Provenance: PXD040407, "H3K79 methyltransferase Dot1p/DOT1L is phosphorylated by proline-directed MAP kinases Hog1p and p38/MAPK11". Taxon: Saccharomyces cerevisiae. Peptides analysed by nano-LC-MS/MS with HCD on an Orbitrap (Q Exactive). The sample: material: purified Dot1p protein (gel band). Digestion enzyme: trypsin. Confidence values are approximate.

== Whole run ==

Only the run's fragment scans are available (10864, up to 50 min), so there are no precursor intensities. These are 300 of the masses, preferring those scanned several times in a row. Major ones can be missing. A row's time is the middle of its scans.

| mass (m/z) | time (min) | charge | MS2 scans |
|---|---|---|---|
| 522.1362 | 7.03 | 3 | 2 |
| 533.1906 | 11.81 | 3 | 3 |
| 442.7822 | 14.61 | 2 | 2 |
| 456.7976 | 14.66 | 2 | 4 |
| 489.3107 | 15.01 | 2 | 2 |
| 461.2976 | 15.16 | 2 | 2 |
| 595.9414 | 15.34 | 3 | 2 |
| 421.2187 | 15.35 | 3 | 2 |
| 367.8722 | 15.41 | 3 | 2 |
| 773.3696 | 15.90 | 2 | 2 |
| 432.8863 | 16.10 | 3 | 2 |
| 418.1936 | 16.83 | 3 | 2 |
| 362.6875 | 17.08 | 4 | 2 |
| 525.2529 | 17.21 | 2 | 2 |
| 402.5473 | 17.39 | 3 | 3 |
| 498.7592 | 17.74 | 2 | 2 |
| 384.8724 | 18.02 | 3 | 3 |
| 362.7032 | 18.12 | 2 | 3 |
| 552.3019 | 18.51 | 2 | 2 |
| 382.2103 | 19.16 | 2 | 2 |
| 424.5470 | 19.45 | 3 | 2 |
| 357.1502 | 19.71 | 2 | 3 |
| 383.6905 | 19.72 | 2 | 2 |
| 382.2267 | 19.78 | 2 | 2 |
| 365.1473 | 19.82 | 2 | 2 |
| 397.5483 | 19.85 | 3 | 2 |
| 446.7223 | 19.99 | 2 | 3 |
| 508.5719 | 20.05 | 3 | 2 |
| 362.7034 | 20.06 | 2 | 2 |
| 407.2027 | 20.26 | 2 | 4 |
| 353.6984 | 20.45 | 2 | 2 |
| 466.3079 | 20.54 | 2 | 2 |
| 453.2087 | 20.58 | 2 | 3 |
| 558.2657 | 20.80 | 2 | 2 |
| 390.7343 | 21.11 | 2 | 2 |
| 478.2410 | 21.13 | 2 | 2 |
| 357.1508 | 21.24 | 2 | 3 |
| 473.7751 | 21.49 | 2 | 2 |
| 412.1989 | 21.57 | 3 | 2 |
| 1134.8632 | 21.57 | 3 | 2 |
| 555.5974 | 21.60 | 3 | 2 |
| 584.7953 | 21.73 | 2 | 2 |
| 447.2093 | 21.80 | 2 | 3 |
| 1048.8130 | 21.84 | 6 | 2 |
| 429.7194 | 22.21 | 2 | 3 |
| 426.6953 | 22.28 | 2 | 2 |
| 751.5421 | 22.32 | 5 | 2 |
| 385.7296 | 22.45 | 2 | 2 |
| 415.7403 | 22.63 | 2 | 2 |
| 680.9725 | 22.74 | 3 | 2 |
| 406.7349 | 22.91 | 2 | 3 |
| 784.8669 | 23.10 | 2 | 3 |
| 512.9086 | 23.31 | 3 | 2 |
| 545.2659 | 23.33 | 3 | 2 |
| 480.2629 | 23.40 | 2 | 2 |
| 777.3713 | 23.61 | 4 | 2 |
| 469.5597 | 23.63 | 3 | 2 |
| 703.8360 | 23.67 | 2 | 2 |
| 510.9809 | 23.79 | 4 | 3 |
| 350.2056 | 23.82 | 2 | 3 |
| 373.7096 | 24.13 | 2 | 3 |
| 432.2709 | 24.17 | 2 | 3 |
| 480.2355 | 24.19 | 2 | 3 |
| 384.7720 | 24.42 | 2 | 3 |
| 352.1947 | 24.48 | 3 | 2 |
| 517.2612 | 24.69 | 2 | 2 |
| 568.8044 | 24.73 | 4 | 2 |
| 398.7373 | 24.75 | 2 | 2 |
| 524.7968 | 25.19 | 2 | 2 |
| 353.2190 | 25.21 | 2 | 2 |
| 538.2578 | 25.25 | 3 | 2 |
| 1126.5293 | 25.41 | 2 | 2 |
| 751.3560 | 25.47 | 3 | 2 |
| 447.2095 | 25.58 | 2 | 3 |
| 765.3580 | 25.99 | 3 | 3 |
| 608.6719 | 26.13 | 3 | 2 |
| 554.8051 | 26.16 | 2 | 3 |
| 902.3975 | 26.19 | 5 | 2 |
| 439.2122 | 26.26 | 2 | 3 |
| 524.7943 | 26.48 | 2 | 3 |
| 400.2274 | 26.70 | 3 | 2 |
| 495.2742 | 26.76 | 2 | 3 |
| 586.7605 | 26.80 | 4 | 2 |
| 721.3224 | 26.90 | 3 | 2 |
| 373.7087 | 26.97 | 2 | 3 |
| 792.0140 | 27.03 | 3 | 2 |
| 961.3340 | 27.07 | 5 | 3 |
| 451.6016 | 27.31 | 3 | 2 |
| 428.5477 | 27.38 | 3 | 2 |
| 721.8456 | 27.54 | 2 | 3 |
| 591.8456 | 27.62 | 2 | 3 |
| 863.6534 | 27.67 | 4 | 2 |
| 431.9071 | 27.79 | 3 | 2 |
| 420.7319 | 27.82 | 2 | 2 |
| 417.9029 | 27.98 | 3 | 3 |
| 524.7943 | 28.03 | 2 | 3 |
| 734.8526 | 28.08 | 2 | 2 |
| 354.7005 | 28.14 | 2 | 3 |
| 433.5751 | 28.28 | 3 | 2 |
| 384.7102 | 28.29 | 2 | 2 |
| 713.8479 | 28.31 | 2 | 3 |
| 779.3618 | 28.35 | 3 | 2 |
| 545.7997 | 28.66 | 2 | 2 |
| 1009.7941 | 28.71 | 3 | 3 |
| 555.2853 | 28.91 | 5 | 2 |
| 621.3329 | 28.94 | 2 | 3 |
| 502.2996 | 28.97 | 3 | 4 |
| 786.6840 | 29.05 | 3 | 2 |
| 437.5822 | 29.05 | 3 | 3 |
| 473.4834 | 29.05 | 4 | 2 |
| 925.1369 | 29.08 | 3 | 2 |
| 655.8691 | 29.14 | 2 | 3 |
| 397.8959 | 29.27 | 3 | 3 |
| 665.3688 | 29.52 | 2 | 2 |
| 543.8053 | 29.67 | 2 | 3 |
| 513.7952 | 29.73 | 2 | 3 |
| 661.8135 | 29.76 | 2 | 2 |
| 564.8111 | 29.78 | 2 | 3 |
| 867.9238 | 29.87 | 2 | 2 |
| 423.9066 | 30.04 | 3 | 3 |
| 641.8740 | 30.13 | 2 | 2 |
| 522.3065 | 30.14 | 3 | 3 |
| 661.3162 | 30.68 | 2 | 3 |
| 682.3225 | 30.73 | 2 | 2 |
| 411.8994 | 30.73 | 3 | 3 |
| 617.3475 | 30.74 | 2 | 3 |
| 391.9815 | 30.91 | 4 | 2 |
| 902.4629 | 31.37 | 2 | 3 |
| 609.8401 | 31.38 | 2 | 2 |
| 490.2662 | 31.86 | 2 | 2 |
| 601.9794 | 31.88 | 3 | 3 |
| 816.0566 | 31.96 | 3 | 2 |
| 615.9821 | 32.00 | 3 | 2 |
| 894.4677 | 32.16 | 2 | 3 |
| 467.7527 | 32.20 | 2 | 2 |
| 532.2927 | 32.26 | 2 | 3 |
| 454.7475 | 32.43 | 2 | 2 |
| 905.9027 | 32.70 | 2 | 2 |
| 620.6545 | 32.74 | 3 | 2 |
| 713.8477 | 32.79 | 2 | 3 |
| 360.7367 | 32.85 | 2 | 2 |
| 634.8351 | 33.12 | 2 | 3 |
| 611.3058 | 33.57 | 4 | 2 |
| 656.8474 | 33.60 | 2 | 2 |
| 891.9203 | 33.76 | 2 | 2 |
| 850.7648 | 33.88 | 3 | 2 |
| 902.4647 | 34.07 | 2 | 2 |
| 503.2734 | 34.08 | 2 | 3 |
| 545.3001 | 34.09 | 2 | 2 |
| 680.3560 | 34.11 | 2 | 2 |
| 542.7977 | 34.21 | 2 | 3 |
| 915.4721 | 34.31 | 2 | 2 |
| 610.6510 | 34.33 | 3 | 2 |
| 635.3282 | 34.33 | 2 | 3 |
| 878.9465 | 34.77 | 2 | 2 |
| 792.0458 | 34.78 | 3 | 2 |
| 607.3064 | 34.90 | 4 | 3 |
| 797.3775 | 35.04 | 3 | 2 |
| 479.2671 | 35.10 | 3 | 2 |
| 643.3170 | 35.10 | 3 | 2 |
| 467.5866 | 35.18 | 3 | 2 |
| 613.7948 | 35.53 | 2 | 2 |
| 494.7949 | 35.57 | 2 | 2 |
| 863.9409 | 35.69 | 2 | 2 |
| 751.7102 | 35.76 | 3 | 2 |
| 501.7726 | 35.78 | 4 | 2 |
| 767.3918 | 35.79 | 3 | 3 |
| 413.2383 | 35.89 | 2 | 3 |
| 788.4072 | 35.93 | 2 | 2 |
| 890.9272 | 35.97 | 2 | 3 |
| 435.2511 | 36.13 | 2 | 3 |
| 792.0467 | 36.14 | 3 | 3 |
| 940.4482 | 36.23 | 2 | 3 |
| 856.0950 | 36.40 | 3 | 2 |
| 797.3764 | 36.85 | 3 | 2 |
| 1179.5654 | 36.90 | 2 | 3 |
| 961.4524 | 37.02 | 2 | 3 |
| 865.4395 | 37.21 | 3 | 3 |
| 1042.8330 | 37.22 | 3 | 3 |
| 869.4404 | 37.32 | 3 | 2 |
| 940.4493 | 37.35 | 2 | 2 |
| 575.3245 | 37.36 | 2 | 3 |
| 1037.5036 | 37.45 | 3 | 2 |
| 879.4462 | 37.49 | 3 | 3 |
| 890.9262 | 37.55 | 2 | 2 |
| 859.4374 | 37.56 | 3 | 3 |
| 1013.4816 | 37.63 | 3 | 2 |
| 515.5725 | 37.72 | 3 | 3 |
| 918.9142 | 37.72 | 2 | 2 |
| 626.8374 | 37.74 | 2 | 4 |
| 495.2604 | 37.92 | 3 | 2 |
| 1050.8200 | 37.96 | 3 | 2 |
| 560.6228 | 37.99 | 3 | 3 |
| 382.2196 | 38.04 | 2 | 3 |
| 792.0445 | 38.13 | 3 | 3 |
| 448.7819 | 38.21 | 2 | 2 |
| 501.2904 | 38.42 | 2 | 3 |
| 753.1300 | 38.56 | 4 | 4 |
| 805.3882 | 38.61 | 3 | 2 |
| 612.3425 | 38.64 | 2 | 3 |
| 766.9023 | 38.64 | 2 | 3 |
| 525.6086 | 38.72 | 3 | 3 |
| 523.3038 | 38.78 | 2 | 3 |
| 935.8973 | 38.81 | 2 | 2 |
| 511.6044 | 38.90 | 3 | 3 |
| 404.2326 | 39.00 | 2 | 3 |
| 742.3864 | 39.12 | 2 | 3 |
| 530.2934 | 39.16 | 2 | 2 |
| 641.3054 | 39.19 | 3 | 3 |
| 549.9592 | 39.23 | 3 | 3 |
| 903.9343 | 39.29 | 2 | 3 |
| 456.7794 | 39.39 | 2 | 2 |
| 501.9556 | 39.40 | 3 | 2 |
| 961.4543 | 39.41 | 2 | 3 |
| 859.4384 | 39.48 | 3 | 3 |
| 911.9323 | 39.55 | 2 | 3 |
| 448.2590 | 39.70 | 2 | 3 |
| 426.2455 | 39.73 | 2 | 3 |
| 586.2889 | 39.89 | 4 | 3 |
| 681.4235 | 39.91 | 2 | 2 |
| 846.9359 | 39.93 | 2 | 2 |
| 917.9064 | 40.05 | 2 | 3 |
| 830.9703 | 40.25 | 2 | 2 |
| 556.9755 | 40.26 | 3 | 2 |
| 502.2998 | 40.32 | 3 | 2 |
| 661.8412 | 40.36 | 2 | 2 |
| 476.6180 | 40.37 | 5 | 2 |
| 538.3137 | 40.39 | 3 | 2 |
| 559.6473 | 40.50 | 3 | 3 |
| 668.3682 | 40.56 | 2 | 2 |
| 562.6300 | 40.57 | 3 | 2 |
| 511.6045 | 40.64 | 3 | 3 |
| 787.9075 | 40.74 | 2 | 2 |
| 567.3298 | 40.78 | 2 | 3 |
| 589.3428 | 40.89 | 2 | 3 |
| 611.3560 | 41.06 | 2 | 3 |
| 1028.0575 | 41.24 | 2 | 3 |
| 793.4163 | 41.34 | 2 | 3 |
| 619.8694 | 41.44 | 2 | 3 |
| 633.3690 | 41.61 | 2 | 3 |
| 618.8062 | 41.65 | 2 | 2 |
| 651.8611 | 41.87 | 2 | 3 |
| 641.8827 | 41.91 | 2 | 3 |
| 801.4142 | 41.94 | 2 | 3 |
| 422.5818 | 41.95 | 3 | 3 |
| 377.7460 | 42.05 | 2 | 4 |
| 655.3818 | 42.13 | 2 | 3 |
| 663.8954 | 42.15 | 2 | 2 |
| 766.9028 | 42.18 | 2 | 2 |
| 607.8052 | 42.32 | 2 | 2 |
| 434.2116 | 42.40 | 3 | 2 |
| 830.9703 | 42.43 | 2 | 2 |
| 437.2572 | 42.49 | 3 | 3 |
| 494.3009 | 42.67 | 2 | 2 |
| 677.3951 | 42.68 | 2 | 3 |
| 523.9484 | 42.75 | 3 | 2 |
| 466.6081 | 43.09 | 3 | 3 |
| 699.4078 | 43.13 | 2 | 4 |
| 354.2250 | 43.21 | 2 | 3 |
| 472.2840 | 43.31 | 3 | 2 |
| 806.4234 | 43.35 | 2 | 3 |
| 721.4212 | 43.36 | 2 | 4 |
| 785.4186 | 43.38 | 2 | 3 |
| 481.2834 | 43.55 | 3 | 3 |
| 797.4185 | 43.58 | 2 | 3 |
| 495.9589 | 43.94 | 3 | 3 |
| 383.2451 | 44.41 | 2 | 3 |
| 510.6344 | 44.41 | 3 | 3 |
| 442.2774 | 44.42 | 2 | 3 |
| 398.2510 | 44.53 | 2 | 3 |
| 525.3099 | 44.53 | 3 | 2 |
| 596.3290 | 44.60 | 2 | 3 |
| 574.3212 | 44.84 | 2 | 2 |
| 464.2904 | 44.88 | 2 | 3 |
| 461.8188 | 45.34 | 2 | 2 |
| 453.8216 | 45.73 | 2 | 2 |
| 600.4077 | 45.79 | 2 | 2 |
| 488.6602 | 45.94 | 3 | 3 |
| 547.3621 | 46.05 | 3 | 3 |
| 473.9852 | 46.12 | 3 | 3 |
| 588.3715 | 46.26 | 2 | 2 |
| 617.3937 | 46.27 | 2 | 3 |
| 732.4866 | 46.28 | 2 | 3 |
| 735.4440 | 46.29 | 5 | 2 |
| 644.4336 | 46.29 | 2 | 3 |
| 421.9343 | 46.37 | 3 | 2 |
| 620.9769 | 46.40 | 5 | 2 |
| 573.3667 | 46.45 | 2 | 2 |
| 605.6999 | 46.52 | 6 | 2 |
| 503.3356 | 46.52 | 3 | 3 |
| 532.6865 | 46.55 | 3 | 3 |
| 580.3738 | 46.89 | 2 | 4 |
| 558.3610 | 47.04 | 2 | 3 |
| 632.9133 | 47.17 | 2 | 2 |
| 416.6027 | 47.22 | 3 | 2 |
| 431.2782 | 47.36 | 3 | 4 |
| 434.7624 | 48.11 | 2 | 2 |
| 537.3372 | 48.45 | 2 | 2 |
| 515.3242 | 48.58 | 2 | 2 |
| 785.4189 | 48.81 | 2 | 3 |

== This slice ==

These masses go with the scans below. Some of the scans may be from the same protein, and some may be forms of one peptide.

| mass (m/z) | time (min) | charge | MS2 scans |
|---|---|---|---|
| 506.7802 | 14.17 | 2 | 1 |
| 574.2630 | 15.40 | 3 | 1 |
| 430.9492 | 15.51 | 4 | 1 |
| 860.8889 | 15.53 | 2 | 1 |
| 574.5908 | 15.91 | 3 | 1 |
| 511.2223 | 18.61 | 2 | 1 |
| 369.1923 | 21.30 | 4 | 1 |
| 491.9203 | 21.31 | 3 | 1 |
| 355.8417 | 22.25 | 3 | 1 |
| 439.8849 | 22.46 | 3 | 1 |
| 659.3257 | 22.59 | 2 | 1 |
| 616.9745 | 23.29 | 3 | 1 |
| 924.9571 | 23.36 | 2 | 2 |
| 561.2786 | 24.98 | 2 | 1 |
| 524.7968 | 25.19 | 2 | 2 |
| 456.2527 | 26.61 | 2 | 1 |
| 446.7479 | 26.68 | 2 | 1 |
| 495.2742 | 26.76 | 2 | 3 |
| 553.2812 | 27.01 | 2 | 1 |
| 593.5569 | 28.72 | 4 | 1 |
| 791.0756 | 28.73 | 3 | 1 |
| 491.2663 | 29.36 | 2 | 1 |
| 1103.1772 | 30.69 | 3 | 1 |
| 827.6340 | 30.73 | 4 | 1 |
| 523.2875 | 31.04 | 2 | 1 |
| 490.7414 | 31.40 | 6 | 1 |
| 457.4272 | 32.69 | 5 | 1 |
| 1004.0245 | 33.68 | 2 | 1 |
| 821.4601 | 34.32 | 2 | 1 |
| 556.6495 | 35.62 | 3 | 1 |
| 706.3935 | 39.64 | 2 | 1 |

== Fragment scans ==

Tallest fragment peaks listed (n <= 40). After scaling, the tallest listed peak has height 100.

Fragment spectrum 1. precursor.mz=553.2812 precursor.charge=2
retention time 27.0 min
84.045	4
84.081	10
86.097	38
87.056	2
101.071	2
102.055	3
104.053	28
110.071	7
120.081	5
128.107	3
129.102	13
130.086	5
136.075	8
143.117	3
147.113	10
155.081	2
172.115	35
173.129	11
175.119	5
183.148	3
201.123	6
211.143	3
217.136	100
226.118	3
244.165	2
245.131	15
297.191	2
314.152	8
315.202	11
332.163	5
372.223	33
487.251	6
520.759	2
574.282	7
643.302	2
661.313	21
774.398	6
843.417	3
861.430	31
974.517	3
Assignment: MISISSDGPAK
Conf.: almost certain, 99%
Source protein: AMP deaminase (AMD1, P15274)
Explained peaks: 84.08 (immonium K-NH3) | 86.10 (immonium L/I) | 104.05 (immonium M) | 129.10 (y1-H2O) | 130.09 (y1-NH3) | 147.11 (y1) | 155.08 (internal GP) | 201.12 (y2-NH3) | 217.14 (a2) | 226.12 (internal GPA) | 245.13 (b2) | 297.19 (y3-H2O) | 314.15 (b3-H2O) | 315.20 (y3) | 332.16 (b3) | 372.22 (y4) | 487.25 (y5) | 574.28 (y6) | 643.30 (y7-H2O) | 661.31 (y7) | 774.40 (y8) | 843.42 (y9-H2O) | 861.43 (y9) | 974.52 (y10)

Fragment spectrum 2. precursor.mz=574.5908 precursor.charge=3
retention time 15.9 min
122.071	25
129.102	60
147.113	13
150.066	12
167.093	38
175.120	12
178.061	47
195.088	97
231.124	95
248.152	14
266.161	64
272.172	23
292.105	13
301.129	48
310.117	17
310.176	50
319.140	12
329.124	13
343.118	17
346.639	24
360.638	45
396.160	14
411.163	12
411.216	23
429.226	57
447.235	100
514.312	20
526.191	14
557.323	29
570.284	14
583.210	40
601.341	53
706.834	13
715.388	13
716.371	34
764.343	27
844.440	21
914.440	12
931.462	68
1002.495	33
Assignment: GHDSADHASQN(+0.98)SGGKPR
Conf.: highly likely, 90%
Also possible: GHDSADHASQ(+0.98)NSGGKPR (less likely, 10%)
Too few site-determining ions to place the modification firmly.
Source protein: AMP deaminase (AMD1, P15274)
Explained peaks, taking the likeliest candidate: 167.09 (a2) | 175.12 (y1) | 195.09 (b2) | 272.17 (y2) | 292.11 (b6++) | 310.12 (b3) | 360.64 (b7++) | 396.16 (b8++) | 411.16 (internal HDSA) | 514.31 (y5) | 570.28 (y11++) | 583.21 (b6) | 601.34 (y6) | 706.83 (y14++) | 716.37 (y7) | 764.34 (y15++) | 844.44 (y8) | 914.44 (y9-NH3) | 931.46 (y9) | 1002.50 (y10)

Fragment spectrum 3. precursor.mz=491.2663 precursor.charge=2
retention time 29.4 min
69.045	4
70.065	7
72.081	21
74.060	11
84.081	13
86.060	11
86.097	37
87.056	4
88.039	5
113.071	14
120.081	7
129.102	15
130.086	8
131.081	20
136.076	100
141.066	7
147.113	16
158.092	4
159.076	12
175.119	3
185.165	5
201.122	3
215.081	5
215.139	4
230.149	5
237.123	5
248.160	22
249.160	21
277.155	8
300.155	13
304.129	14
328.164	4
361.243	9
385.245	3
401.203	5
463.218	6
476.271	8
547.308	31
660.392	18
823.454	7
Assignment: GTYLADITK
Conf.: almost certain, 99%
Source protein: AMP deaminase (AMD1, P15274)
Explained peaks: 74.06 (immonium T) | 84.08 (immonium K-NH3) | 86.10 (immonium L/I) | 88.04 (immonium D) | 129.10 (y1-H2O) | 130.09 (y1-NH3) | 131.08 (a2) | 136.08 (immonium Y) | 141.07 (b2-H2O) | 147.11 (y1) | 159.08 (b2) | 215.14 (internal IT) | 230.15 (y2-H2O) | 248.16 (y2) | 249.16 (internal YL-CO) | 277.16 (internal YL) | 300.16 (internal LAD) | 304.13 (b3-H2O) | 361.24 (y3) | 401.20 (internal ADIT) | 463.22 (internal YLAD) | 476.27 (y4) | 547.31 (y5) | 660.39 (y6) | 823.45 (y7)

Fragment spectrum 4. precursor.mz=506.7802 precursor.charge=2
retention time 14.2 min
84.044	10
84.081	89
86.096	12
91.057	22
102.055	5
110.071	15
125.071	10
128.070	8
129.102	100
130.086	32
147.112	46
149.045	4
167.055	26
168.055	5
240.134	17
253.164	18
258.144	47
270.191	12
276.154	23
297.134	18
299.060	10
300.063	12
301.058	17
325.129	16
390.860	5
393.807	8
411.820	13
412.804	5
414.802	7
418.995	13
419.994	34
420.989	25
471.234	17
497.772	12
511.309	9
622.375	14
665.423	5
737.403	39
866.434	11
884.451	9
Assignment: LRHSKDEK
Conf.: more likely than not, 75%
Source protein: AMP deaminase (AMD1, P15274), if the peptide is right
Explained peaks: 84.04 (immonium E-H2O) | 84.08 (immonium K-NH3) | 86.10 (immonium L/I) | 102.06 (immonium E) | 110.07 (immonium H) | 129.10 (y1-H2O) | 130.09 (y1-NH3) | 147.11 (y1) | 253.16 (b2-NH3) | 258.14 (y2-H2O) | 270.19 (b2) | 276.15 (y2) | 497.77 (precursor-H2O++) | 622.38 (b5) | 737.40 (b6)

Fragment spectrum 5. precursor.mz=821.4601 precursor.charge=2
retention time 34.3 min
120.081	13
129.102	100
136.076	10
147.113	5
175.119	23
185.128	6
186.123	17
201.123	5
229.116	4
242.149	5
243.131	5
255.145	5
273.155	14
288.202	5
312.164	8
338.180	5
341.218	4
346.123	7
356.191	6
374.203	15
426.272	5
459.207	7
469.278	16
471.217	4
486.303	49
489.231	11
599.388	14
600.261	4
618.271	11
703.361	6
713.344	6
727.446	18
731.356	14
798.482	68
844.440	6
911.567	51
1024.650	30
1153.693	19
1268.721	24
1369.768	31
Assignment: SGKTDELIAQIPTLR
Conf.: almost certain, 99%
Source protein: AMP deaminase (AMD1, P15274)
Explained peaks: 175.12 (y1) | 185.13 (internal IA) | 186.12 (internal GK) | 242.15 (internal QI) | 243.13 (internal EL) | 255.15 (b3-H2O) | 273.16 (b3) | 288.20 (y2) | 346.12 (internal TDE) | 356.19 (b4-H2O) | 374.20 (b4) | 426.27 (internal LIAQ) | 459.21 (internal TDEL) | 469.28 (y4-NH3) | 471.22 (b5-H2O) | 486.30 (y4) | 489.23 (b5) | 599.39 (y5) | 600.26 (b6-H2O) | 618.27 (b6) | 703.36 (a7) | 713.34 (b7-H2O) | 727.45 (y6) | 731.36 (b7) | 798.48 (y7) | 844.44 (b8) | 911.57 (y8) | 1024.65 (y9) | 1153.69 (y10) | 1268.72 (y11) | 1369.77 (y12)

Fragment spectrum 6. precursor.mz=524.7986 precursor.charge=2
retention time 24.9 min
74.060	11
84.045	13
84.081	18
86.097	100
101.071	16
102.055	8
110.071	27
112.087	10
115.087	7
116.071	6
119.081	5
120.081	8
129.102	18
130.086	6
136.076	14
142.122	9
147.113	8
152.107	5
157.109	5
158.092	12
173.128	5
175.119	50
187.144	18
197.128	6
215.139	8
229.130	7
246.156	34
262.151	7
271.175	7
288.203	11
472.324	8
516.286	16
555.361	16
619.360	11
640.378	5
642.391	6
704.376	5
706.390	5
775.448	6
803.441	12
Assignment: RLQYLEAR
Conf.: highly likely, 90%
Source protein: AMP deaminase (AMD1, P15274)
Explained peaks: 84.05 (immonium E-H2O) | 86.10 (immonium L/I) | 101.07 (immonium Q) | 102.06 (immonium E) | 112.09 (immonium R-NH3) | 136.08 (immonium Y) | 157.11 (y1-H2O) | 158.09 (y1-NH3) | 175.12 (y1) | 229.13 (y2-NH3) | 246.16 (y2) | 516.29 (precursor-NH3++) | 775.45 (a6) | 803.44 (b6)

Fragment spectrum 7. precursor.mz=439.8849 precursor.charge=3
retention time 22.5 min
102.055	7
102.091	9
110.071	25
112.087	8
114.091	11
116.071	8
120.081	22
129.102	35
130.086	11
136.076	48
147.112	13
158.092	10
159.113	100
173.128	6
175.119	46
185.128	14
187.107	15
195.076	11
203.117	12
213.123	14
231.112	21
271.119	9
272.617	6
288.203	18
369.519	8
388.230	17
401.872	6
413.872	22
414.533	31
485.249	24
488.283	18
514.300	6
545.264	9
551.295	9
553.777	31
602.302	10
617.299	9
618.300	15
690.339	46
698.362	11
Assignment: NPHRDFYNVR
Conf.: almost certain, 99%
Source protein: AMP deaminase (AMD1, P15274)
Explained peaks: 110.07 (immonium H) | 112.09 (immonium R-NH3) | 120.08 (immonium F) | 136.08 (immonium Y) | 158.09 (y1-NH3) | 175.12 (y1) | 195.08 (b2-NH3) | 369.52 (y8+++) | 388.23 (y3) | 401.87 (y9+++) | 485.25 (y7++) | 545.26 (y8-NH3++) | 551.30 (y4) | 553.78 (y8++) | 602.30 (y9++) | 698.36 (y5)

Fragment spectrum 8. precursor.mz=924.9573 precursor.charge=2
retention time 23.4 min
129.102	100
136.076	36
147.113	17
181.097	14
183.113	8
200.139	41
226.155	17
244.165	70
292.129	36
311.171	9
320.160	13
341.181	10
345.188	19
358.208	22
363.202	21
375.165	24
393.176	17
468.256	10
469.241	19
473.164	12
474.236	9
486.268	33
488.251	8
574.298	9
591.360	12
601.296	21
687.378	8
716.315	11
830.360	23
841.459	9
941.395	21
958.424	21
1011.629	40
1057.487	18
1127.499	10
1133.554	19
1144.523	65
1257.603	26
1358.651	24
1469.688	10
Assignment: AKYQTISVQNDDQNPK
Conf.: almost certain, 99%
Source protein: AMP deaminase (AMD1, P15274)
Explained peaks: 129.10 (y1-H2O) | 136.08 (immonium Y) | 147.11 (y1) | 183.11 (b2-NH3) | 200.14 (b2) | 226.16 (y2-H2O) | 244.17 (y2) | 292.13 (internal YQ) | 341.18 (y3-NH3) | 345.19 (b3-H2O) | 358.21 (y3) | 363.20 (b3) | 375.17 (internal YQT-H2O) | 393.18 (internal YQT) | 468.26 (y4-H2O) | 469.24 (y4-NH3) | 473.16 (internal QNDD) | 474.24 (b4-NH3) | 486.27 (y4) | 574.30 (b5-H2O) | 601.30 (y5) | 687.38 (b6-H2O) | 716.32 (y6) | 830.36 (y7) | 941.40 (y8-NH3) | 958.42 (y8) | 1057.49 (y9) | 1127.50 (y10-NH3) | 1144.52 (y10) | 1257.60 (y11) | 1358.65 (y12) | 1469.69 (y13-NH3)

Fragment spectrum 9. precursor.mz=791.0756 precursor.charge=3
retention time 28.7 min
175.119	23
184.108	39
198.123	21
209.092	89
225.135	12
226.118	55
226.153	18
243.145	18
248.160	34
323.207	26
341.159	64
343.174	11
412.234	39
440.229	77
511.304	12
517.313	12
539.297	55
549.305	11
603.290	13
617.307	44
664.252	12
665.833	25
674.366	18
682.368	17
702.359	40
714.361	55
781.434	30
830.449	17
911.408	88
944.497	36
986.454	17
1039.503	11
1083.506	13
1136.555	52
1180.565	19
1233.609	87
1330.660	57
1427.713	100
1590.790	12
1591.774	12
Assignment: NKPGWVVYPPPPKPSYNSDTK
Conf.: almost certain, 99%
Source protein: AMP deaminase (AMD1, P15274)
Explained peaks: 225.14 (b2-H2O) | 226.12 (b2-NH3) | 226.15 (internal KP) | 243.15 (b2) | 248.16 (y2) | 323.21 (internal PPK) | 341.16 (internal PGW) | 343.17 (internal GWV) | 440.23 (internal PGWV) | 517.31 (internal PPPPK) | 539.30 (internal PGWVV) | 617.31 (y11++) | 664.25 (internal PSYNSD) | 665.83 (y12++) | 682.37 (b6) | 702.36 (internal PGWVVY) | 714.36 (y13++) | 781.43 (b7) | 911.41 (y8) | 944.50 (b8) | 1039.50 (y9) | 1136.56 (y10) | 1233.61 (y11) | 1330.66 (y12) | 1427.71 (y13) | 1590.79 (y14)

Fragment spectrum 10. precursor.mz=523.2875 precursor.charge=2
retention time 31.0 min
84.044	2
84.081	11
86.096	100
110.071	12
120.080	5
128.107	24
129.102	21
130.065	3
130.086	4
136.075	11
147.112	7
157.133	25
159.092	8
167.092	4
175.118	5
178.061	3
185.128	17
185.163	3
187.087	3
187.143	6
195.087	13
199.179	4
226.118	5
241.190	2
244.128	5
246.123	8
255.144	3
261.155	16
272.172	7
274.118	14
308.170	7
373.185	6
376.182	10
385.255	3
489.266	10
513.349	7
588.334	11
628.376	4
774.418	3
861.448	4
Assignment: LASWVIDNK
Conf.: almost certain, 99%
Source protein: AMP deaminase (AMD1, P15274)
Explained peaks: 84.08 (immonium K-NH3) | 86.10 (immonium L/I) | 129.10 (y1-H2O) | 130.09 (y1-NH3) | 147.11 (y1) | 157.13 (a2) | 159.09 (immonium W) | 185.13 (b2) | 244.13 (y2-NH3) | 246.12 (internal SW-CO) | 261.16 (y2) | 274.12 (internal SW) | 373.19 (internal SWV) | 376.18 (y3) | 489.27 (y4) | 588.33 (y5) | 774.42 (y6) | 861.45 (y7)

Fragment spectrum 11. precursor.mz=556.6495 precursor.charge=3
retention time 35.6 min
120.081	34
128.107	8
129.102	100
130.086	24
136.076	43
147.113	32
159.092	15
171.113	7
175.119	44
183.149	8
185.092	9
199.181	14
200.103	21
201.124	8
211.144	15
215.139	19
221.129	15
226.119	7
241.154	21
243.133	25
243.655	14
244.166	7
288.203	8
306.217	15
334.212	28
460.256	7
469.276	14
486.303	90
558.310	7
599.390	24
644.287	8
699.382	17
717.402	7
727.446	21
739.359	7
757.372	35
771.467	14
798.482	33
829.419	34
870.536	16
Compared with scan 5, the neutral mass is about 26.02 Da heavier. Shared peaks include scan 5's y1, y2, y4, y5, y6 and y7. Moved by the same mass: that scan's b6 to 644.29, b7 to 757.37.
Assignment: (+26.02)-SGKTDELIAQIPTLR
Conf.: more likely than not, 80%
Source protein: AMP deaminase (AMD1, P15274), if the peptide is right
Explained peaks: 175.12 (y1) | 243.66 (y4++) | 288.20 (y2) | 469.28 (y4-NH3) | 486.30 (y4) | 599.39 (y5) | 644.29 (b6) | 727.45 (y6) | 739.36 (b7-H2O) | 757.37 (b7) | 798.48 (y7)

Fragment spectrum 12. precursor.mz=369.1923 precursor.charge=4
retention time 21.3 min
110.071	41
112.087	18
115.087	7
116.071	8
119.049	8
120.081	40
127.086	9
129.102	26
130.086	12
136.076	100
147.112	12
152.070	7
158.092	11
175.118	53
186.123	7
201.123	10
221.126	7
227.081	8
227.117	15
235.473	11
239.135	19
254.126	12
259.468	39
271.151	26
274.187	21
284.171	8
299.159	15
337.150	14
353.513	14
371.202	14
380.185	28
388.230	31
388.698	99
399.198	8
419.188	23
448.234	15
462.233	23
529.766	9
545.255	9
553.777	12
Against scan 7, this peptide measures about 156.11 Da heavier. Recurring here: that scan's y1, y3 and y8++.
Assignment: RNPHRDFYNVR
Conf.: almost certain, 99%
Source protein: AMP deaminase (AMD1, P15274)
Explained peaks: 110.07 (immonium H) | 112.09 (immonium R-NH3) | 120.08 (immonium F) | 136.08 (immonium Y) | 158.09 (y1-NH3) | 175.12 (y1) | 221.13 (b5+++) | 254.13 (b2-NH3) | 259.47 (b6+++) | 271.15 (b2) | 274.19 (y2) | 371.20 (y3-NH3) | 380.19 (b6-NH3++) | 388.23 (y3) | 388.70 (b6++) | 462.23 (b7++) | 553.78 (y8++)

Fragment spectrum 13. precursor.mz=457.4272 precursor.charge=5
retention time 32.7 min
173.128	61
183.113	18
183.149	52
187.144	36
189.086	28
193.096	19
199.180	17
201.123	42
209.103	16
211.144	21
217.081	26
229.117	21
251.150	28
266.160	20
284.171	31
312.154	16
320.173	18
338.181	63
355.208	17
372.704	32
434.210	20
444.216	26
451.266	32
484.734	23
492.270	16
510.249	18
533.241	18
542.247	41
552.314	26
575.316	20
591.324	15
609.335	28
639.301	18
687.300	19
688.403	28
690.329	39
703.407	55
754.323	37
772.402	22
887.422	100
Assignment: SLHLTGYDLSIDTLDM(+15.99)HAHK
Conf.: almost certain, 99%
Source protein: AMP deaminase (AMD1, P15274)
Explained peaks: 173.13 (a2) | 183.11 (b2-H2O) | 189.09 (internal DT-CO) | 201.12 (b2) | 209.10 (internal HA) | 217.08 (internal DT) | 229.12 (internal DL) | 251.15 (internal LH) | 266.16 (y2-H2O) | 284.17 (y2) | 320.17 (b3-H2O) | 338.18 (b3) | 355.21 (y3) | 434.21 (y7++) | 444.22 (b8++) | 451.27 (b4) | 484.73 (y8++) | 492.27 (y4) | 510.25 (y9-CH4SO++) | 533.24 (y9-H2O++) | 542.25 (y9++) | 552.31 (b5) | 591.32 (b6-H2O) | 609.34 (b6) | 639.30 (y5) | 690.33 (y12-NH3++) | 754.32 (y6) | 772.40 (b7) | 887.42 (b8)

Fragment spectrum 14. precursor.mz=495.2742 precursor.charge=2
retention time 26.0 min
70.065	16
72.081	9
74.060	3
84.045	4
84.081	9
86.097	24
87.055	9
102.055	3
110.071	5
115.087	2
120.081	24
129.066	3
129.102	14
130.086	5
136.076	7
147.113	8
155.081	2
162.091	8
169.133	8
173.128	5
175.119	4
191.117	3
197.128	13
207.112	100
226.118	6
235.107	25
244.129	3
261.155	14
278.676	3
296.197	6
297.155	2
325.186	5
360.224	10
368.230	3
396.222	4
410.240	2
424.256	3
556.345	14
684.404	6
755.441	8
Assignment: SFAGAPVVNK
Conf.: almost certain, 99%
Source protein: AMP deaminase (AMD1, P15274)
Explained peaks: 70.07 (immonium P) | 72.08 (immonium V) | 84.08 (immonium K-NH3) | 87.06 (immonium N) | 120.08 (immonium F) | 129.07 (internal AG) | 129.10 (y1-H2O) | 130.09 (y1-NH3) | 147.11 (y1) | 169.13 (internal PV-CO) | 197.13 (internal PV) | 207.11 (a2) | 226.12 (internal GAP) | 235.11 (b2) | 244.13 (y2-NH3) | 261.16 (y2) | 278.68 (y5++) | 296.20 (internal PVV) | 297.16 (internal AGAP) | 325.19 (internal GAPV) | 360.22 (y3) | 410.24 (internal PVVN) | 556.35 (y5) | 684.40 (y7) | 755.44 (y8)

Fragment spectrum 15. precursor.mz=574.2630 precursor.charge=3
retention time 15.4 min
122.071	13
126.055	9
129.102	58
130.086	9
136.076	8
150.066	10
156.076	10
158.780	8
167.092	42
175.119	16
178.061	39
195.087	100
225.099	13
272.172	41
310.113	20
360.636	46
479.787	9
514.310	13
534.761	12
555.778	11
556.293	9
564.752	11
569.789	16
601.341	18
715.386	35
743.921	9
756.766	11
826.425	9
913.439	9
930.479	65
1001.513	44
Compared with scan 2, the neutral mass is about 0.98 Da lighter. The peaks in common include scan 2's b2, b3, b7++, y1, y2, y5 and y6. Moved by the same mass, divided by the ion's charge: that scan's y7 to 715.39, y9 to 930.48, y10 to 1001.51, y11++ to 569.79.
Assignment: GHDSADHASQNSGGKPR
Conf.: almost certain, 99%
Source protein: AMP deaminase (AMD1, P15274)
Explained peaks: 167.09 (a2) | 175.12 (y1) | 195.09 (b2) | 272.17 (y2) | 310.11 (b3) | 360.64 (b7++) | 514.31 (y5) | 569.79 (y11++) | 601.34 (y6) | 715.39 (y7) | 826.43 (y8-NH3) | 930.48 (y9) | 1001.51 (y10)

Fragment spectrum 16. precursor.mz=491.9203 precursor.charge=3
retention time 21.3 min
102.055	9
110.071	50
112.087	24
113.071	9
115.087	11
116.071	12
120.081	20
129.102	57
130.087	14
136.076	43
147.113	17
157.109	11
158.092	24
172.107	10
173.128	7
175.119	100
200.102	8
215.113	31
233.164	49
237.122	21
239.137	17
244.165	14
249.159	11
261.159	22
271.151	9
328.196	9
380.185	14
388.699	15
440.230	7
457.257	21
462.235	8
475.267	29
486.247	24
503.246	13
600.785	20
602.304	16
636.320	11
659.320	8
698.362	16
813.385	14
Same neutral mass as scan 12, in a different charge state and at about the same time. Shared peaks include that scan's b2, b6++, b7++ and y1.
Assignment: RNPHRDFYNVR
Conf.: almost certain, 99%
Source protein: AMP deaminase (AMD1, P15274)
Explained peaks: 110.07 (immonium H) | 112.09 (immonium R-NH3) | 120.08 (immonium F) | 136.08 (immonium Y) | 157.11 (y1-H2O) | 158.09 (y1-NH3) | 175.12 (y1) | 271.15 (b2) | 380.19 (b6-NH3++) | 388.70 (b6++) | 462.24 (b7++) | 486.25 (precursor-NH3+++) | 600.79 (b9++) | 602.30 (y9++) | 659.32 (y10++) | 698.36 (y5) | 813.39 (y6)

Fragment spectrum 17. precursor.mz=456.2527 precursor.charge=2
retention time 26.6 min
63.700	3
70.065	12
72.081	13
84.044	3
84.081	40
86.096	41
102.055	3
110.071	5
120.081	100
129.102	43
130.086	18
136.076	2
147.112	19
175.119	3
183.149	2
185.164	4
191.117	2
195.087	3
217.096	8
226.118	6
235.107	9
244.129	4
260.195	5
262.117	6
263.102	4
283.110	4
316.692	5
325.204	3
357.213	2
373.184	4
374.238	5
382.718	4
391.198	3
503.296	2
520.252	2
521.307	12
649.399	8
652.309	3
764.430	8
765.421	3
Assignment: FDKFNLK
Conf.: almost certain, 99%
Source protein: AMP deaminase (AMD1, P15274)
Explained peaks: 84.08 (immonium K-NH3) | 86.10 (immonium L/I) | 120.08 (immonium F) | 129.10 (y1-H2O) | 130.09 (y1-NH3) | 147.11 (y1) | 235.11 (a2) | 244.13 (internal DK) | 260.20 (y2) | 262.12 (internal FN) | 263.10 (b2) | 316.69 (y5-NH3++) | 325.20 (y5++) | 357.21 (y3-NH3) | 373.18 (b3-H2O) | 374.24 (y3) | 382.72 (y6++) | 391.20 (b3) | 503.30 (y4-H2O) | 520.25 (b4-H2O) | 521.31 (y4) | 649.40 (y5) | 652.31 (b5) | 764.43 (y6)

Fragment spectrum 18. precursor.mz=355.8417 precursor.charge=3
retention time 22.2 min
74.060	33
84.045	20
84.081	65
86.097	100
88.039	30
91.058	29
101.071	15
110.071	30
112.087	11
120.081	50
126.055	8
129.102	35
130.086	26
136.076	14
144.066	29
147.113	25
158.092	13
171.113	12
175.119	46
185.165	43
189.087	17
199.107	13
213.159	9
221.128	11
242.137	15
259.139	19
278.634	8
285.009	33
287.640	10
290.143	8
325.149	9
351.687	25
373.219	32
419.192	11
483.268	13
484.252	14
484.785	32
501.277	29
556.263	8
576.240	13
Assignment: DTFHRFDK
Conf.: highly likely, 85%
Source protein: AMP deaminase (AMD1, P15274)
Explained peaks: 74.06 (y1++) | 84.08 (immonium K-NH3) | 88.04 (a1) | 110.07 (immonium H) | 112.09 (immonium R-NH3) | 120.08 (immonium F) | 129.10 (y1-H2O) | 130.09 (y1-NH3) | 147.11 (y1) | 189.09 (a2) | 351.69 (y5++) | 556.26 (internal HRFD)

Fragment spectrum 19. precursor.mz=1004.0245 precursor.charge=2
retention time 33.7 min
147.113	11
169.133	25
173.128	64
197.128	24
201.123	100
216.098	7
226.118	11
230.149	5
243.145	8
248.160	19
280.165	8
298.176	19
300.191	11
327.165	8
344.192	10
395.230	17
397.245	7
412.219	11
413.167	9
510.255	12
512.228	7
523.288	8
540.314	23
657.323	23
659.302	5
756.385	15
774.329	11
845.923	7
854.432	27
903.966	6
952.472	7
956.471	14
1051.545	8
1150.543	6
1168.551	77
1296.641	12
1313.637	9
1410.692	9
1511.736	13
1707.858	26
Assignment: TVVPVTNKPDAEVFDFTK
Conf.: almost certain, 99%
Source protein: AMP deaminase (AMD1, P15274)
Explained peaks: 147.11 (y1) | 169.13 (internal VP-CO) | 173.13 (a2) | 197.13 (internal VP) | 201.12 (b2) | 216.10 (internal TN) | 230.15 (y2-H2O) | 243.15 (internal NK) | 248.16 (y2) | 280.17 (internal PVT-H2O) | 298.18 (internal PVT) | 300.19 (b3) | 344.19 (internal TNK) | 395.23 (y3) | 397.25 (b4) | 412.22 (internal PVTN) | 413.17 (internal PDAE) | 510.26 (y4) | 540.31 (internal PVTNK) | 657.32 (y5) | 659.30 (internal PDAEVF) | 756.39 (y6) | 845.92 (y15-NH3++) | 854.43 (y15++) | 903.97 (y16++) | 956.47 (y8) | 1150.54 (y10-H2O) | 1168.55 (y10) | 1296.64 (y11) | 1410.69 (y12) | 1511.74 (y13) | 1707.86 (y15)

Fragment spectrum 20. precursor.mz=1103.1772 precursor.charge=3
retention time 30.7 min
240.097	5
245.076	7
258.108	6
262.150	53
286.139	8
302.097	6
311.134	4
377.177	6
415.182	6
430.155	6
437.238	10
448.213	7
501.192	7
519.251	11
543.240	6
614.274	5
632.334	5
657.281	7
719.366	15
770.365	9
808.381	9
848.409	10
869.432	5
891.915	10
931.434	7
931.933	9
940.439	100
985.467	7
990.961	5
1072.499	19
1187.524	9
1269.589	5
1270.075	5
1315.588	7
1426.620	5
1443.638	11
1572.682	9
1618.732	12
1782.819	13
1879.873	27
Assignment: IGDEQAGVVVDDETPPLEQQDSHESLAADSR
Conf.: almost certain, 99%
Source protein: AMP deaminase (AMD1, P15274)
Explained peaks: 240.10 (internal EQ-H2O) | 245.08 (internal DE) | 258.11 (internal EQ) | 262.15 (y2) | 286.14 (b3) | 302.10 (internal GDE) | 377.18 (y3) | 415.18 (b4) | 430.16 (internal GDEQ) | 437.24 (internal PPLE) | 448.21 (y4) | 501.19 (internal EQQD) | 519.25 (y5) | 543.24 (b5) | 614.27 (b6) | 632.33 (y6) | 719.37 (y7) | 770.37 (b8) | 848.41 (y8) | 869.43 (b9) | 891.92 (y16++) | 931.43 (y17-H2O++) | 931.93 (y17-NH3++) | 940.44 (y17++) | 985.47 (y9) | 990.96 (y18++) | 1072.50 (y10) | 1187.52 (y11) | 1269.59 (y23++) | 1315.59 (y12) | 1426.62 (y13-NH3) | 1443.64 (y13) | 1572.68 (y14) | 1782.82 (y16) | 1879.87 (y17)

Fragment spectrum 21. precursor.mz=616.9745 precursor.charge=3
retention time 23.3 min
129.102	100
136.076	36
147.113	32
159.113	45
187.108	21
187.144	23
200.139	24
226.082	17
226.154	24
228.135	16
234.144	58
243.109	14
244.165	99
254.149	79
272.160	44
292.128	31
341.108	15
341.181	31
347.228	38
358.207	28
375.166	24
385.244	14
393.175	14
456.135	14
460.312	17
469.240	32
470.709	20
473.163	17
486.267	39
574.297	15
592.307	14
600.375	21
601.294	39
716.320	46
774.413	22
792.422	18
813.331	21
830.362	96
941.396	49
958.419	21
Same neutral mass as scan 8, in a different charge state and at about the same time. Shared peaks include that scan's y1, y2, y3, y4, y5, y6, y7 and y8.
Assignment: AKYQTISVQNDDQNPK
Conf.: almost certain, 99%
Source protein: AMP deaminase (AMD1, P15274)
Explained peaks: 129.10 (y1-H2O) | 136.08 (immonium Y) | 147.11 (y1) | 159.11 (internal SV-CO) | 187.11 (internal SV) | 200.14 (b2) | 226.15 (y2-H2O) | 228.14 (internal VQ) | 243.11 (internal QN) | 244.17 (y2) | 292.13 (internal YQ) | 341.18 (y3-NH3) | 358.21 (y3) | 375.17 (internal YQT-H2O) | 393.18 (internal YQT) | 469.24 (y4-NH3) | 470.71 (y8-H2O++) | 473.16 (internal QNDD) | 486.27 (y4) | 574.30 (b5-H2O) | 592.31 (b5) | 601.29 (y5) | 716.32 (y6) | 774.41 (b7-H2O) | 792.42 (b7) | 813.33 (y7-NH3) | 830.36 (y7) | 941.40 (y8-NH3) | 958.42 (y8)

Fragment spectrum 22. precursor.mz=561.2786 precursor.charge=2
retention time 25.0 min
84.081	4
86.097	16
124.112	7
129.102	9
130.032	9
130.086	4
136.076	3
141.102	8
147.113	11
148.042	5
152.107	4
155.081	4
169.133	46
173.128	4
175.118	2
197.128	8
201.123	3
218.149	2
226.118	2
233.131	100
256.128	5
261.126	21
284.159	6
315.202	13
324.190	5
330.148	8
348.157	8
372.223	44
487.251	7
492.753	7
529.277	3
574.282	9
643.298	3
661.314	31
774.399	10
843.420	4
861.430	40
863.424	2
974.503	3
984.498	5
Relative to scan 1, this peptide measures about 15.99 Da heavier. The peaks in common include scan 1's y1, y3, y4, y5, y6, y7, y8 and y9. Shifted by that mass: scan 1's b2 to 261.13, b3 to 348.16.
Assignment: M(+15.99)ISISSDGPAK
Conf.: almost certain, 99%
Source protein: AMP deaminase (AMD1, P15274)
Explained peaks: 84.08 (immonium K-NH3) | 86.10 (immonium L/I) | 129.10 (y1-H2O) | 130.09 (y1-NH3) | 147.11 (y1) | 155.08 (internal GP) | 197.13 (b2-CH4SO) | 201.12 (y2-NH3) | 218.15 (y2) | 226.12 (internal GPA) | 233.13 (a2) | 261.13 (b2) | 284.16 (b3-CH4SO) | 315.20 (y3) | 330.15 (b3-H2O) | 348.16 (b3) | 372.22 (y4) | 487.25 (y5) | 529.28 (precursor-CH4SO++) | 574.28 (y6) | 643.30 (y7-H2O) | 661.31 (y7) | 774.40 (y8) | 843.42 (y9-H2O) | 861.43 (y9)

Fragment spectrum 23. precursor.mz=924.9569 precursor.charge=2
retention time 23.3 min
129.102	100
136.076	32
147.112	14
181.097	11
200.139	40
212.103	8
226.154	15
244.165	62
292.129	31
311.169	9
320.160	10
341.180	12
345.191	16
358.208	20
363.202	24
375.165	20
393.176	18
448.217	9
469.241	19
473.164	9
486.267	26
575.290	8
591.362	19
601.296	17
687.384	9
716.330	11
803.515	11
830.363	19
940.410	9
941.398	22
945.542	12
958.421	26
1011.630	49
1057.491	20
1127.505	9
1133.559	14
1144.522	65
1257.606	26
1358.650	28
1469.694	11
Same precursor as scan 8 and at about the same time. Shared peaks include that scan's y4, y5, y7, y8, y9, y10, y11 and y12.
Assignment: AKYQTISVQNDDQNPK
Conf.: almost certain, 99%
Source protein: AMP deaminase (AMD1, P15274)
Explained peaks: 129.10 (y1-H2O) | 136.08 (immonium Y) | 147.11 (y1) | 200.14 (b2) | 212.10 (internal NP) | 226.15 (y2-H2O) | 244.17 (y2) | 292.13 (internal YQ) | 341.18 (y3-NH3) | 345.19 (b3-H2O) | 358.21 (y3) | 363.20 (b3) | 375.17 (internal YQT-H2O) | 393.18 (internal YQT) | 469.24 (y4-NH3) | 473.16 (internal QNDD) | 486.27 (y4) | 601.30 (y5) | 687.38 (b6-H2O) | 830.36 (y7) | 940.41 (y8-H2O) | 941.40 (y8-NH3) | 958.42 (y8) | 1057.49 (y9) | 1127.51 (y10-NH3) | 1144.52 (y10) | 1257.61 (y11) | 1358.65 (y12) | 1469.69 (y13-NH3)

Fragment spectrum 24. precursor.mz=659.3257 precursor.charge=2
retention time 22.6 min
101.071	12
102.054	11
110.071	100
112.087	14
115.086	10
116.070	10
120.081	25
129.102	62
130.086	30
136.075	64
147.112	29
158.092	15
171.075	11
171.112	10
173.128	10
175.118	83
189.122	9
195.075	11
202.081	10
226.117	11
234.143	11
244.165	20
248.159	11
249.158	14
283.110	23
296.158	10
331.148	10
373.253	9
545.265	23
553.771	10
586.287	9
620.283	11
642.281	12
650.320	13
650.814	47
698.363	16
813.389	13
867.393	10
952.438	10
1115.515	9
Same neutral mass as scan 7, in a different charge state and at about the same time. Shared peaks include that scan's y1, y5 and y8++.
Assignment: NPHRDFYNVR
Conf.: highly likely, 90%
Source protein: AMP deaminase (AMD1, P15274)
Explained peaks: 110.07 (immonium H) | 112.09 (immonium R-NH3) | 120.08 (immonium F) | 136.08 (immonium Y) | 158.09 (y1-NH3) | 175.12 (y1) | 195.08 (b2-NH3) | 331.15 (b3-H2O) | 545.27 (y8-NH3++) | 553.77 (y8++) | 620.28 (b5) | 650.32 (precursor-H2O++) | 650.81 (precursor-NH3++) | 698.36 (y5) | 813.39 (y6)

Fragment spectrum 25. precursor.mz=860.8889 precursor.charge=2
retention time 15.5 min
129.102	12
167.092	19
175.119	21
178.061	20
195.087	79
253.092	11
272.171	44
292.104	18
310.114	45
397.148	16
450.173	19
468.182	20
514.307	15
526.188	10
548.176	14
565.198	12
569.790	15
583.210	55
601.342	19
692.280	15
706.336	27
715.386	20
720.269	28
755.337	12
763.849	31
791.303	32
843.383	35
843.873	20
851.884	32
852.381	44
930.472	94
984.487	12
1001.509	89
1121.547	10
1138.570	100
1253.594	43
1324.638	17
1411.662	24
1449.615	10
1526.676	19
Same neutral mass as scan 15, at another charge and at about the same time. Recurring here: scan 15's y1, y2, y5, y6, y7, y9, y10 and y11++.
Assignment: GHDSADHASQNSGGKPR
Conf.: almost certain, 99%
Source protein: AMP deaminase (AMD1, P15274)
Explained peaks: 167.09 (a2) | 175.12 (y1) | 195.09 (b2) | 253.09 (internal HD) | 272.17 (y2) | 292.10 (b3-H2O) | 310.11 (b3) | 397.15 (b4) | 450.17 (b5-H2O) | 468.18 (b5) | 514.31 (y5) | 565.20 (b6-H2O) | 569.79 (y11++) | 583.21 (b6) | 601.34 (y6) | 706.34 (y14++) | 715.39 (y7) | 720.27 (b7) | 755.34 (y15-NH3++) | 763.85 (y15++) | 791.30 (b8) | 851.88 (precursor-H2O++) | 852.38 (precursor-NH3++) | 930.47 (y9) | 984.49 (y10-NH3) | 1001.51 (y10) | 1121.55 (y11-NH3) | 1138.57 (y11) | 1253.59 (y12) | 1324.64 (y13) | 1411.66 (y14) | 1449.62 (b15)

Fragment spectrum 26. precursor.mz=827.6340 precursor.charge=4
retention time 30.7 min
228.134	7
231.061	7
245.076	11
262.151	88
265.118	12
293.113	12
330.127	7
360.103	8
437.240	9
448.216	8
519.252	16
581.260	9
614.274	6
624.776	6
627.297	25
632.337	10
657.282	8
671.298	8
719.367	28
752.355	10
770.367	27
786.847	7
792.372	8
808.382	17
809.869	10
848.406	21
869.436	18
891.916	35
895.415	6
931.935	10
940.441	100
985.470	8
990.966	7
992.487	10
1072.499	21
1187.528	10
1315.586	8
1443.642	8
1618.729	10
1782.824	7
Same neutral mass as scan 20, in a different charge state and at about the same time. Recurring here: that scan's y10, y11, y12, y13, y16, y16++, y17++ and y18++.
Assignment: IGDEQAGVVVDDETPPLEQQDSHESLAADSR
Conf.: almost certain, 99%
Source protein: AMP deaminase (AMD1, P15274)
Explained peaks: 228.13 (internal AGV) | 231.06 (internal DD) | 245.08 (internal DE) | 262.15 (y2) | 330.13 (internal VDD) | 360.10 (internal DDE) | 437.24 (internal PPLE) | 448.22 (y4) | 519.25 (y5) | 614.27 (b6) | 627.30 (y17+++) | 632.34 (y6) | 671.30 (b7) | 719.37 (y7) | 752.36 (b8-H2O) | 770.37 (b8) | 786.85 (y14++) | 848.41 (y8) | 869.44 (b9) | 891.92 (y16++) | 931.94 (y17-NH3++) | 940.44 (y17++) | 985.47 (y9) | 990.97 (y18++) | 1072.50 (y10) | 1187.53 (y11) | 1315.59 (y12) | 1443.64 (y13) | 1782.82 (y16)

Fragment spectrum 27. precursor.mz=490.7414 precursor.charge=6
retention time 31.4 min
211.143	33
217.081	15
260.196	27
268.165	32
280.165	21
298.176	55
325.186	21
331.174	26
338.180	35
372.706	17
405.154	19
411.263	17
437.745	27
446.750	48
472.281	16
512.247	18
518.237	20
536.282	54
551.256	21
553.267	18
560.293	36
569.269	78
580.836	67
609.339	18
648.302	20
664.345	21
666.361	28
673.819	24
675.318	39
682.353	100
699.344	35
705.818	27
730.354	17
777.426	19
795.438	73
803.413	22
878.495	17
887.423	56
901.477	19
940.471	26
Against scan 13, this peptide measures about 656.31 Da heavier. Recurring here: that scan's b3, b6 and b8. Shifted by that mass: that scan's y2 to 940.47 (y7 here).
Assignment: SLHLTGYDLSIDTLDM(+15.99)HAHKDTFHR
Conf.: highly likely, 90%
Source protein: AMP deaminase (AMD1, P15274)
Explained peaks: 338.18 (b3) | 560.29 (y4) | 609.34 (b6) | 648.30 (y10++) | 673.82 (y11-CH4SO++) | 675.32 (y5) | 705.82 (y11++) | 803.41 (y6) | 887.42 (b8) | 940.47 (y7)

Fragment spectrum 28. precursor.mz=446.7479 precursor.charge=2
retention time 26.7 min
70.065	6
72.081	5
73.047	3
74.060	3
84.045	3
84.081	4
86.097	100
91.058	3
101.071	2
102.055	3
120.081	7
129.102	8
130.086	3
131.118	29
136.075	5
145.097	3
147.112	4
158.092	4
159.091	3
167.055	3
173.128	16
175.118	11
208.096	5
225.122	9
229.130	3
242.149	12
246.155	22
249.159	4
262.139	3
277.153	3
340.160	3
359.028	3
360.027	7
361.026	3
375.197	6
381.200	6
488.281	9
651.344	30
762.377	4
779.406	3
Assignment: LQYLEAR
Conf.: almost certain, 99%
Source protein: AMP deaminase (AMD1, P15274)
Explained peaks: 84.05 (immonium E-H2O) | 86.10 (immonium L/I) | 101.07 (immonium Q) | 102.06 (immonium E) | 136.08 (immonium Y) | 158.09 (y1-NH3) | 175.12 (y1) | 225.12 (b2-NH3) | 229.13 (y2-NH3) | 242.15 (b2) | 246.16 (y2) | 249.16 (internal YL-CO) | 277.15 (internal YL) | 375.20 (y3) | 381.20 (y6-H2O++) | 488.28 (y4) | 651.34 (y5) | 762.38 (y6-NH3) | 779.41 (y6)

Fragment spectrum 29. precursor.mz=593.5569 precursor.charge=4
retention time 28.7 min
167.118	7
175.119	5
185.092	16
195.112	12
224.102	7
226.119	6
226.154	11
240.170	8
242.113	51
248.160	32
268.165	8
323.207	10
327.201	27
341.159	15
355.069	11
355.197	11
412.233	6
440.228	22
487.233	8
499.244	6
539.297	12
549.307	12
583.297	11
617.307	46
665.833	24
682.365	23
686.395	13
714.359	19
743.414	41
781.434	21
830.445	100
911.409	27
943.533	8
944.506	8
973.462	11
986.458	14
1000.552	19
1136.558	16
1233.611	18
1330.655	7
The same neutral mass as scan 9, at another charge and at about the same time. Shared peaks include scan 9's y2, y8, y10, y11, y11++, y12, y12++ and y13++.
Assignment: NKPGWVVYPPPPKPSYNSDTK
Conf.: highly likely, 90%
Source protein: AMP deaminase (AMD1, P15274)
Explained peaks: 226.12 (b2-NH3) | 248.16 (y2) | 323.21 (internal PPK) | 341.16 (internal PGW) | 440.23 (internal PGWV) | 539.30 (internal PGWVV) | 583.30 (b5) | 617.31 (y11++) | 665.83 (y12++) | 682.37 (b6) | 714.36 (y13++) | 781.43 (b7) | 911.41 (y8) | 1136.56 (y10) | 1233.61 (y11) | 1330.66 (y12)

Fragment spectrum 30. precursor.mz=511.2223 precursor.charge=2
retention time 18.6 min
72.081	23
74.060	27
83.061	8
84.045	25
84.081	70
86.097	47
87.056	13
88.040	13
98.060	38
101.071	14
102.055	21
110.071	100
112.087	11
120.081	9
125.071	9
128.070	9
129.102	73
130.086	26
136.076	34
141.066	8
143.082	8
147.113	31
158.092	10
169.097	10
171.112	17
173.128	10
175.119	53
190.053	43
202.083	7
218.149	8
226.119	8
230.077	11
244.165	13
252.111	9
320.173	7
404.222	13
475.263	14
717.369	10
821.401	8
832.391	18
Assignment: (+42.01)-M(+15.99)DNQATQR
Conf.: almost certain, 99%
Source protein: AMP deaminase (AMD1, P15274)
Explained peaks: 74.06 (immonium T) | 84.05 (immonium Q-NH3) | 87.06 (immonium N) | 88.04 (immonium D) | 101.07 (immonium Q) | 112.09 (immonium R-NH3) | 158.09 (y1-NH3) | 175.12 (y1) | 190.05 (b1) | 404.22 (y3) | 475.26 (y4) | 717.37 (y6) | 832.39 (y7)

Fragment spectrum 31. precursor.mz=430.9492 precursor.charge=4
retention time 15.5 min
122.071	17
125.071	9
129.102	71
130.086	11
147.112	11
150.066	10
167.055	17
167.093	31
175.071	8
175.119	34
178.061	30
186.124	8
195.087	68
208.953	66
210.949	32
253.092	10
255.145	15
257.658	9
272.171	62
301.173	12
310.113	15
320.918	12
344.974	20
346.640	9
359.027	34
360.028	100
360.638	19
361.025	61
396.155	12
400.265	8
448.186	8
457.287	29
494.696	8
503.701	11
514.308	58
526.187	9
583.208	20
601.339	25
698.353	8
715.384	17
The same neutral mass as scan 15, in a different charge state and at about the same time. Shared peaks include that scan's b2, b3, b7++, y1, y2, y5, y6 and y7.
Assignment: GHDSADHASQNSGGKPR
Conf.: almost certain, 99%
Source protein: AMP deaminase (AMD1, P15274)
Explained peaks: 167.09 (a2) | 175.12 (y1) | 186.12 (internal GK) | 195.09 (b2) | 253.09 (internal HD) | 255.15 (y2-NH3) | 257.66 (y5++) | 272.17 (y2) | 301.17 (y6++) | 310.11 (b3) | 360.64 (b7++) | 396.16 (b8++) | 400.27 (y3) | 457.29 (y4) | 494.70 (b10-H2O++) | 503.70 (b10++) | 514.31 (y5) | 583.21 (b6) | 601.34 (y6) | 698.35 (y7-NH3) | 715.38 (y7)

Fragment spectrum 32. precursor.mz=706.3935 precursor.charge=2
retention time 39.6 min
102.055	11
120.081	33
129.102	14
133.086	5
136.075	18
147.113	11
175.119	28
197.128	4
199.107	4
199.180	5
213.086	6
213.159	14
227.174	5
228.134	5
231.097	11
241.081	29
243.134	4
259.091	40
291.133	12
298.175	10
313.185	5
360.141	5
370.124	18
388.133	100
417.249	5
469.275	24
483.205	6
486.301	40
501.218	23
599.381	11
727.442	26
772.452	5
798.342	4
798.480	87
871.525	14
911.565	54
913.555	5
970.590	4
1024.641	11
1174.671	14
Compared with scan 5, the neutral mass is about 230.13 Da lighter. The peaks in common include scan 5's y1, y4, y5, y6, y7, y8 and y9. Shifted by that mass: scan 5's b5 to 259.09 (b2 here), b6 to 388.13 (b3 here), b7 to 501.22 (b4 here).
Assignment: (+42.01)-TDELIAQIPTLR
Conf.: more likely than not, 70%
Source protein: AMP deaminase (AMD1, P15274), if the peptide is right
Explained peaks: 102.06 (immonium E) | 175.12 (y1) | 199.11 (internal PT) | 199.18 (internal LI-CO) | 227.17 (internal LI) | 231.10 (a2) | 241.08 (b2-H2O) | 243.13 (internal EL) | 259.09 (b2) | 313.19 (internal IAQ) | 360.14 (a3) | 370.12 (b3-H2O) | 388.13 (b3) | 469.28 (y4-NH3) | 483.21 (b4-H2O) | 486.30 (y4) | 501.22 (b4) | 599.38 (y5) | 727.44 (y6) | 798.48 (y7) | 911.57 (y8) | 1024.64 (y9)

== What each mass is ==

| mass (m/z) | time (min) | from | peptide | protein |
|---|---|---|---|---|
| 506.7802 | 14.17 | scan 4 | LRHSKDEK (uncertain) | AMD1, if the peptide is right |
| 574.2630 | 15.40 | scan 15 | GHDSADHASQNSGGKPR | AMD1 |
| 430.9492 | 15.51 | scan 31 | GHDSADHASQNSGGKPR | AMD1 |
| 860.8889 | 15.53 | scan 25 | GHDSADHASQNSGGKPR | AMD1 |
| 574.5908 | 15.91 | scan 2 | GHDSADHASQN(+0.98)SGGKPR (site uncertain) | AMD1 |
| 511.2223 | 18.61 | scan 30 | (+42.01)-M(+15.99)DNQATQR | AMD1 |
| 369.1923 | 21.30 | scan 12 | RNPHRDFYNVR | AMD1 |
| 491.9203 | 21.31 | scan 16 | RNPHRDFYNVR | AMD1 |
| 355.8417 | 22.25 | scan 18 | DTFHRFDK | AMD1 |
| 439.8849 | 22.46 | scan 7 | NPHRDFYNVR | AMD1 |
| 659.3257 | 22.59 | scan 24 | NPHRDFYNVR | AMD1 |
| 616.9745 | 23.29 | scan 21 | AKYQTISVQNDDQNPK | AMD1 |
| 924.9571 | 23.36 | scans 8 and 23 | AKYQTISVQNDDQNPK | AMD1 |
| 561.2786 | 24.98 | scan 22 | M(+15.99)ISISSDGPAK | AMD1 |
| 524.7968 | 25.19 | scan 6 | RLQYLEAR | AMD1 |
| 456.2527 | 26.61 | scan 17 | FDKFNLK | AMD1 |
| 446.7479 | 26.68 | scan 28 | LQYLEAR | AMD1 |
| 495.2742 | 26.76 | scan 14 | SFAGAPVVNK | AMD1 |
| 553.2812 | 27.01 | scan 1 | MISISSDGPAK | AMD1 |
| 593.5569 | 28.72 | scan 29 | NKPGWVVYPPPPKPSYNSDTK | AMD1 |
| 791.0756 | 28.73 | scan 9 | NKPGWVVYPPPPKPSYNSDTK | AMD1 |
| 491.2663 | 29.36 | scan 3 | GTYLADITK | AMD1 |
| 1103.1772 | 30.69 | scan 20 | IGDEQAGVVVDDETPPLEQQDSHESLAADSR | AMD1 |
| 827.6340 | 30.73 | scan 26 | IGDEQAGVVVDDETPPLEQQDSHESLAADSR | AMD1 |
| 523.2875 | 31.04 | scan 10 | LASWVIDNK | AMD1 |
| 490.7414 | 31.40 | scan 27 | SLHLTGYDLSIDTLDM(+15.99)HAHKDTFHR | AMD1 |
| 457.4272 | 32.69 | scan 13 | SLHLTGYDLSIDTLDM(+15.99)HAHK | AMD1 |
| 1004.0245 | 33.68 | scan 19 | TVVPVTNKPDAEVFDFTK | AMD1 |
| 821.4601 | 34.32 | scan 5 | SGKTDELIAQIPTLR | AMD1 |
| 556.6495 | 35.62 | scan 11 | (+26.02)-SGKTDELIAQIPTLR (uncertain) | AMD1, if the peptide is right |
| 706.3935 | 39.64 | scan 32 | (+42.01)-TDELIAQIPTLR (uncertain) | AMD1, if the peptide is right |

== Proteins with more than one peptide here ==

- Scans 1, 2, 3, 5, 6, 7, 8, 9, 10, 12, 13, 14, 15, 16, 17, 18, 19, 20, 21, 22, 23, 24, 25, 26, 27, 28, 29, 30 and 31: 19 peptides of AMP deaminase (AMD1, P15274). These scans cover residues 1-8, 37-67, 119-135, 151-160, 204-258, 283-297, 306-316, 322-329, 347-357, 406-437, 459-467 and 498-506 of its 810 residues. Scans 4, 11 and 32 may belong here too.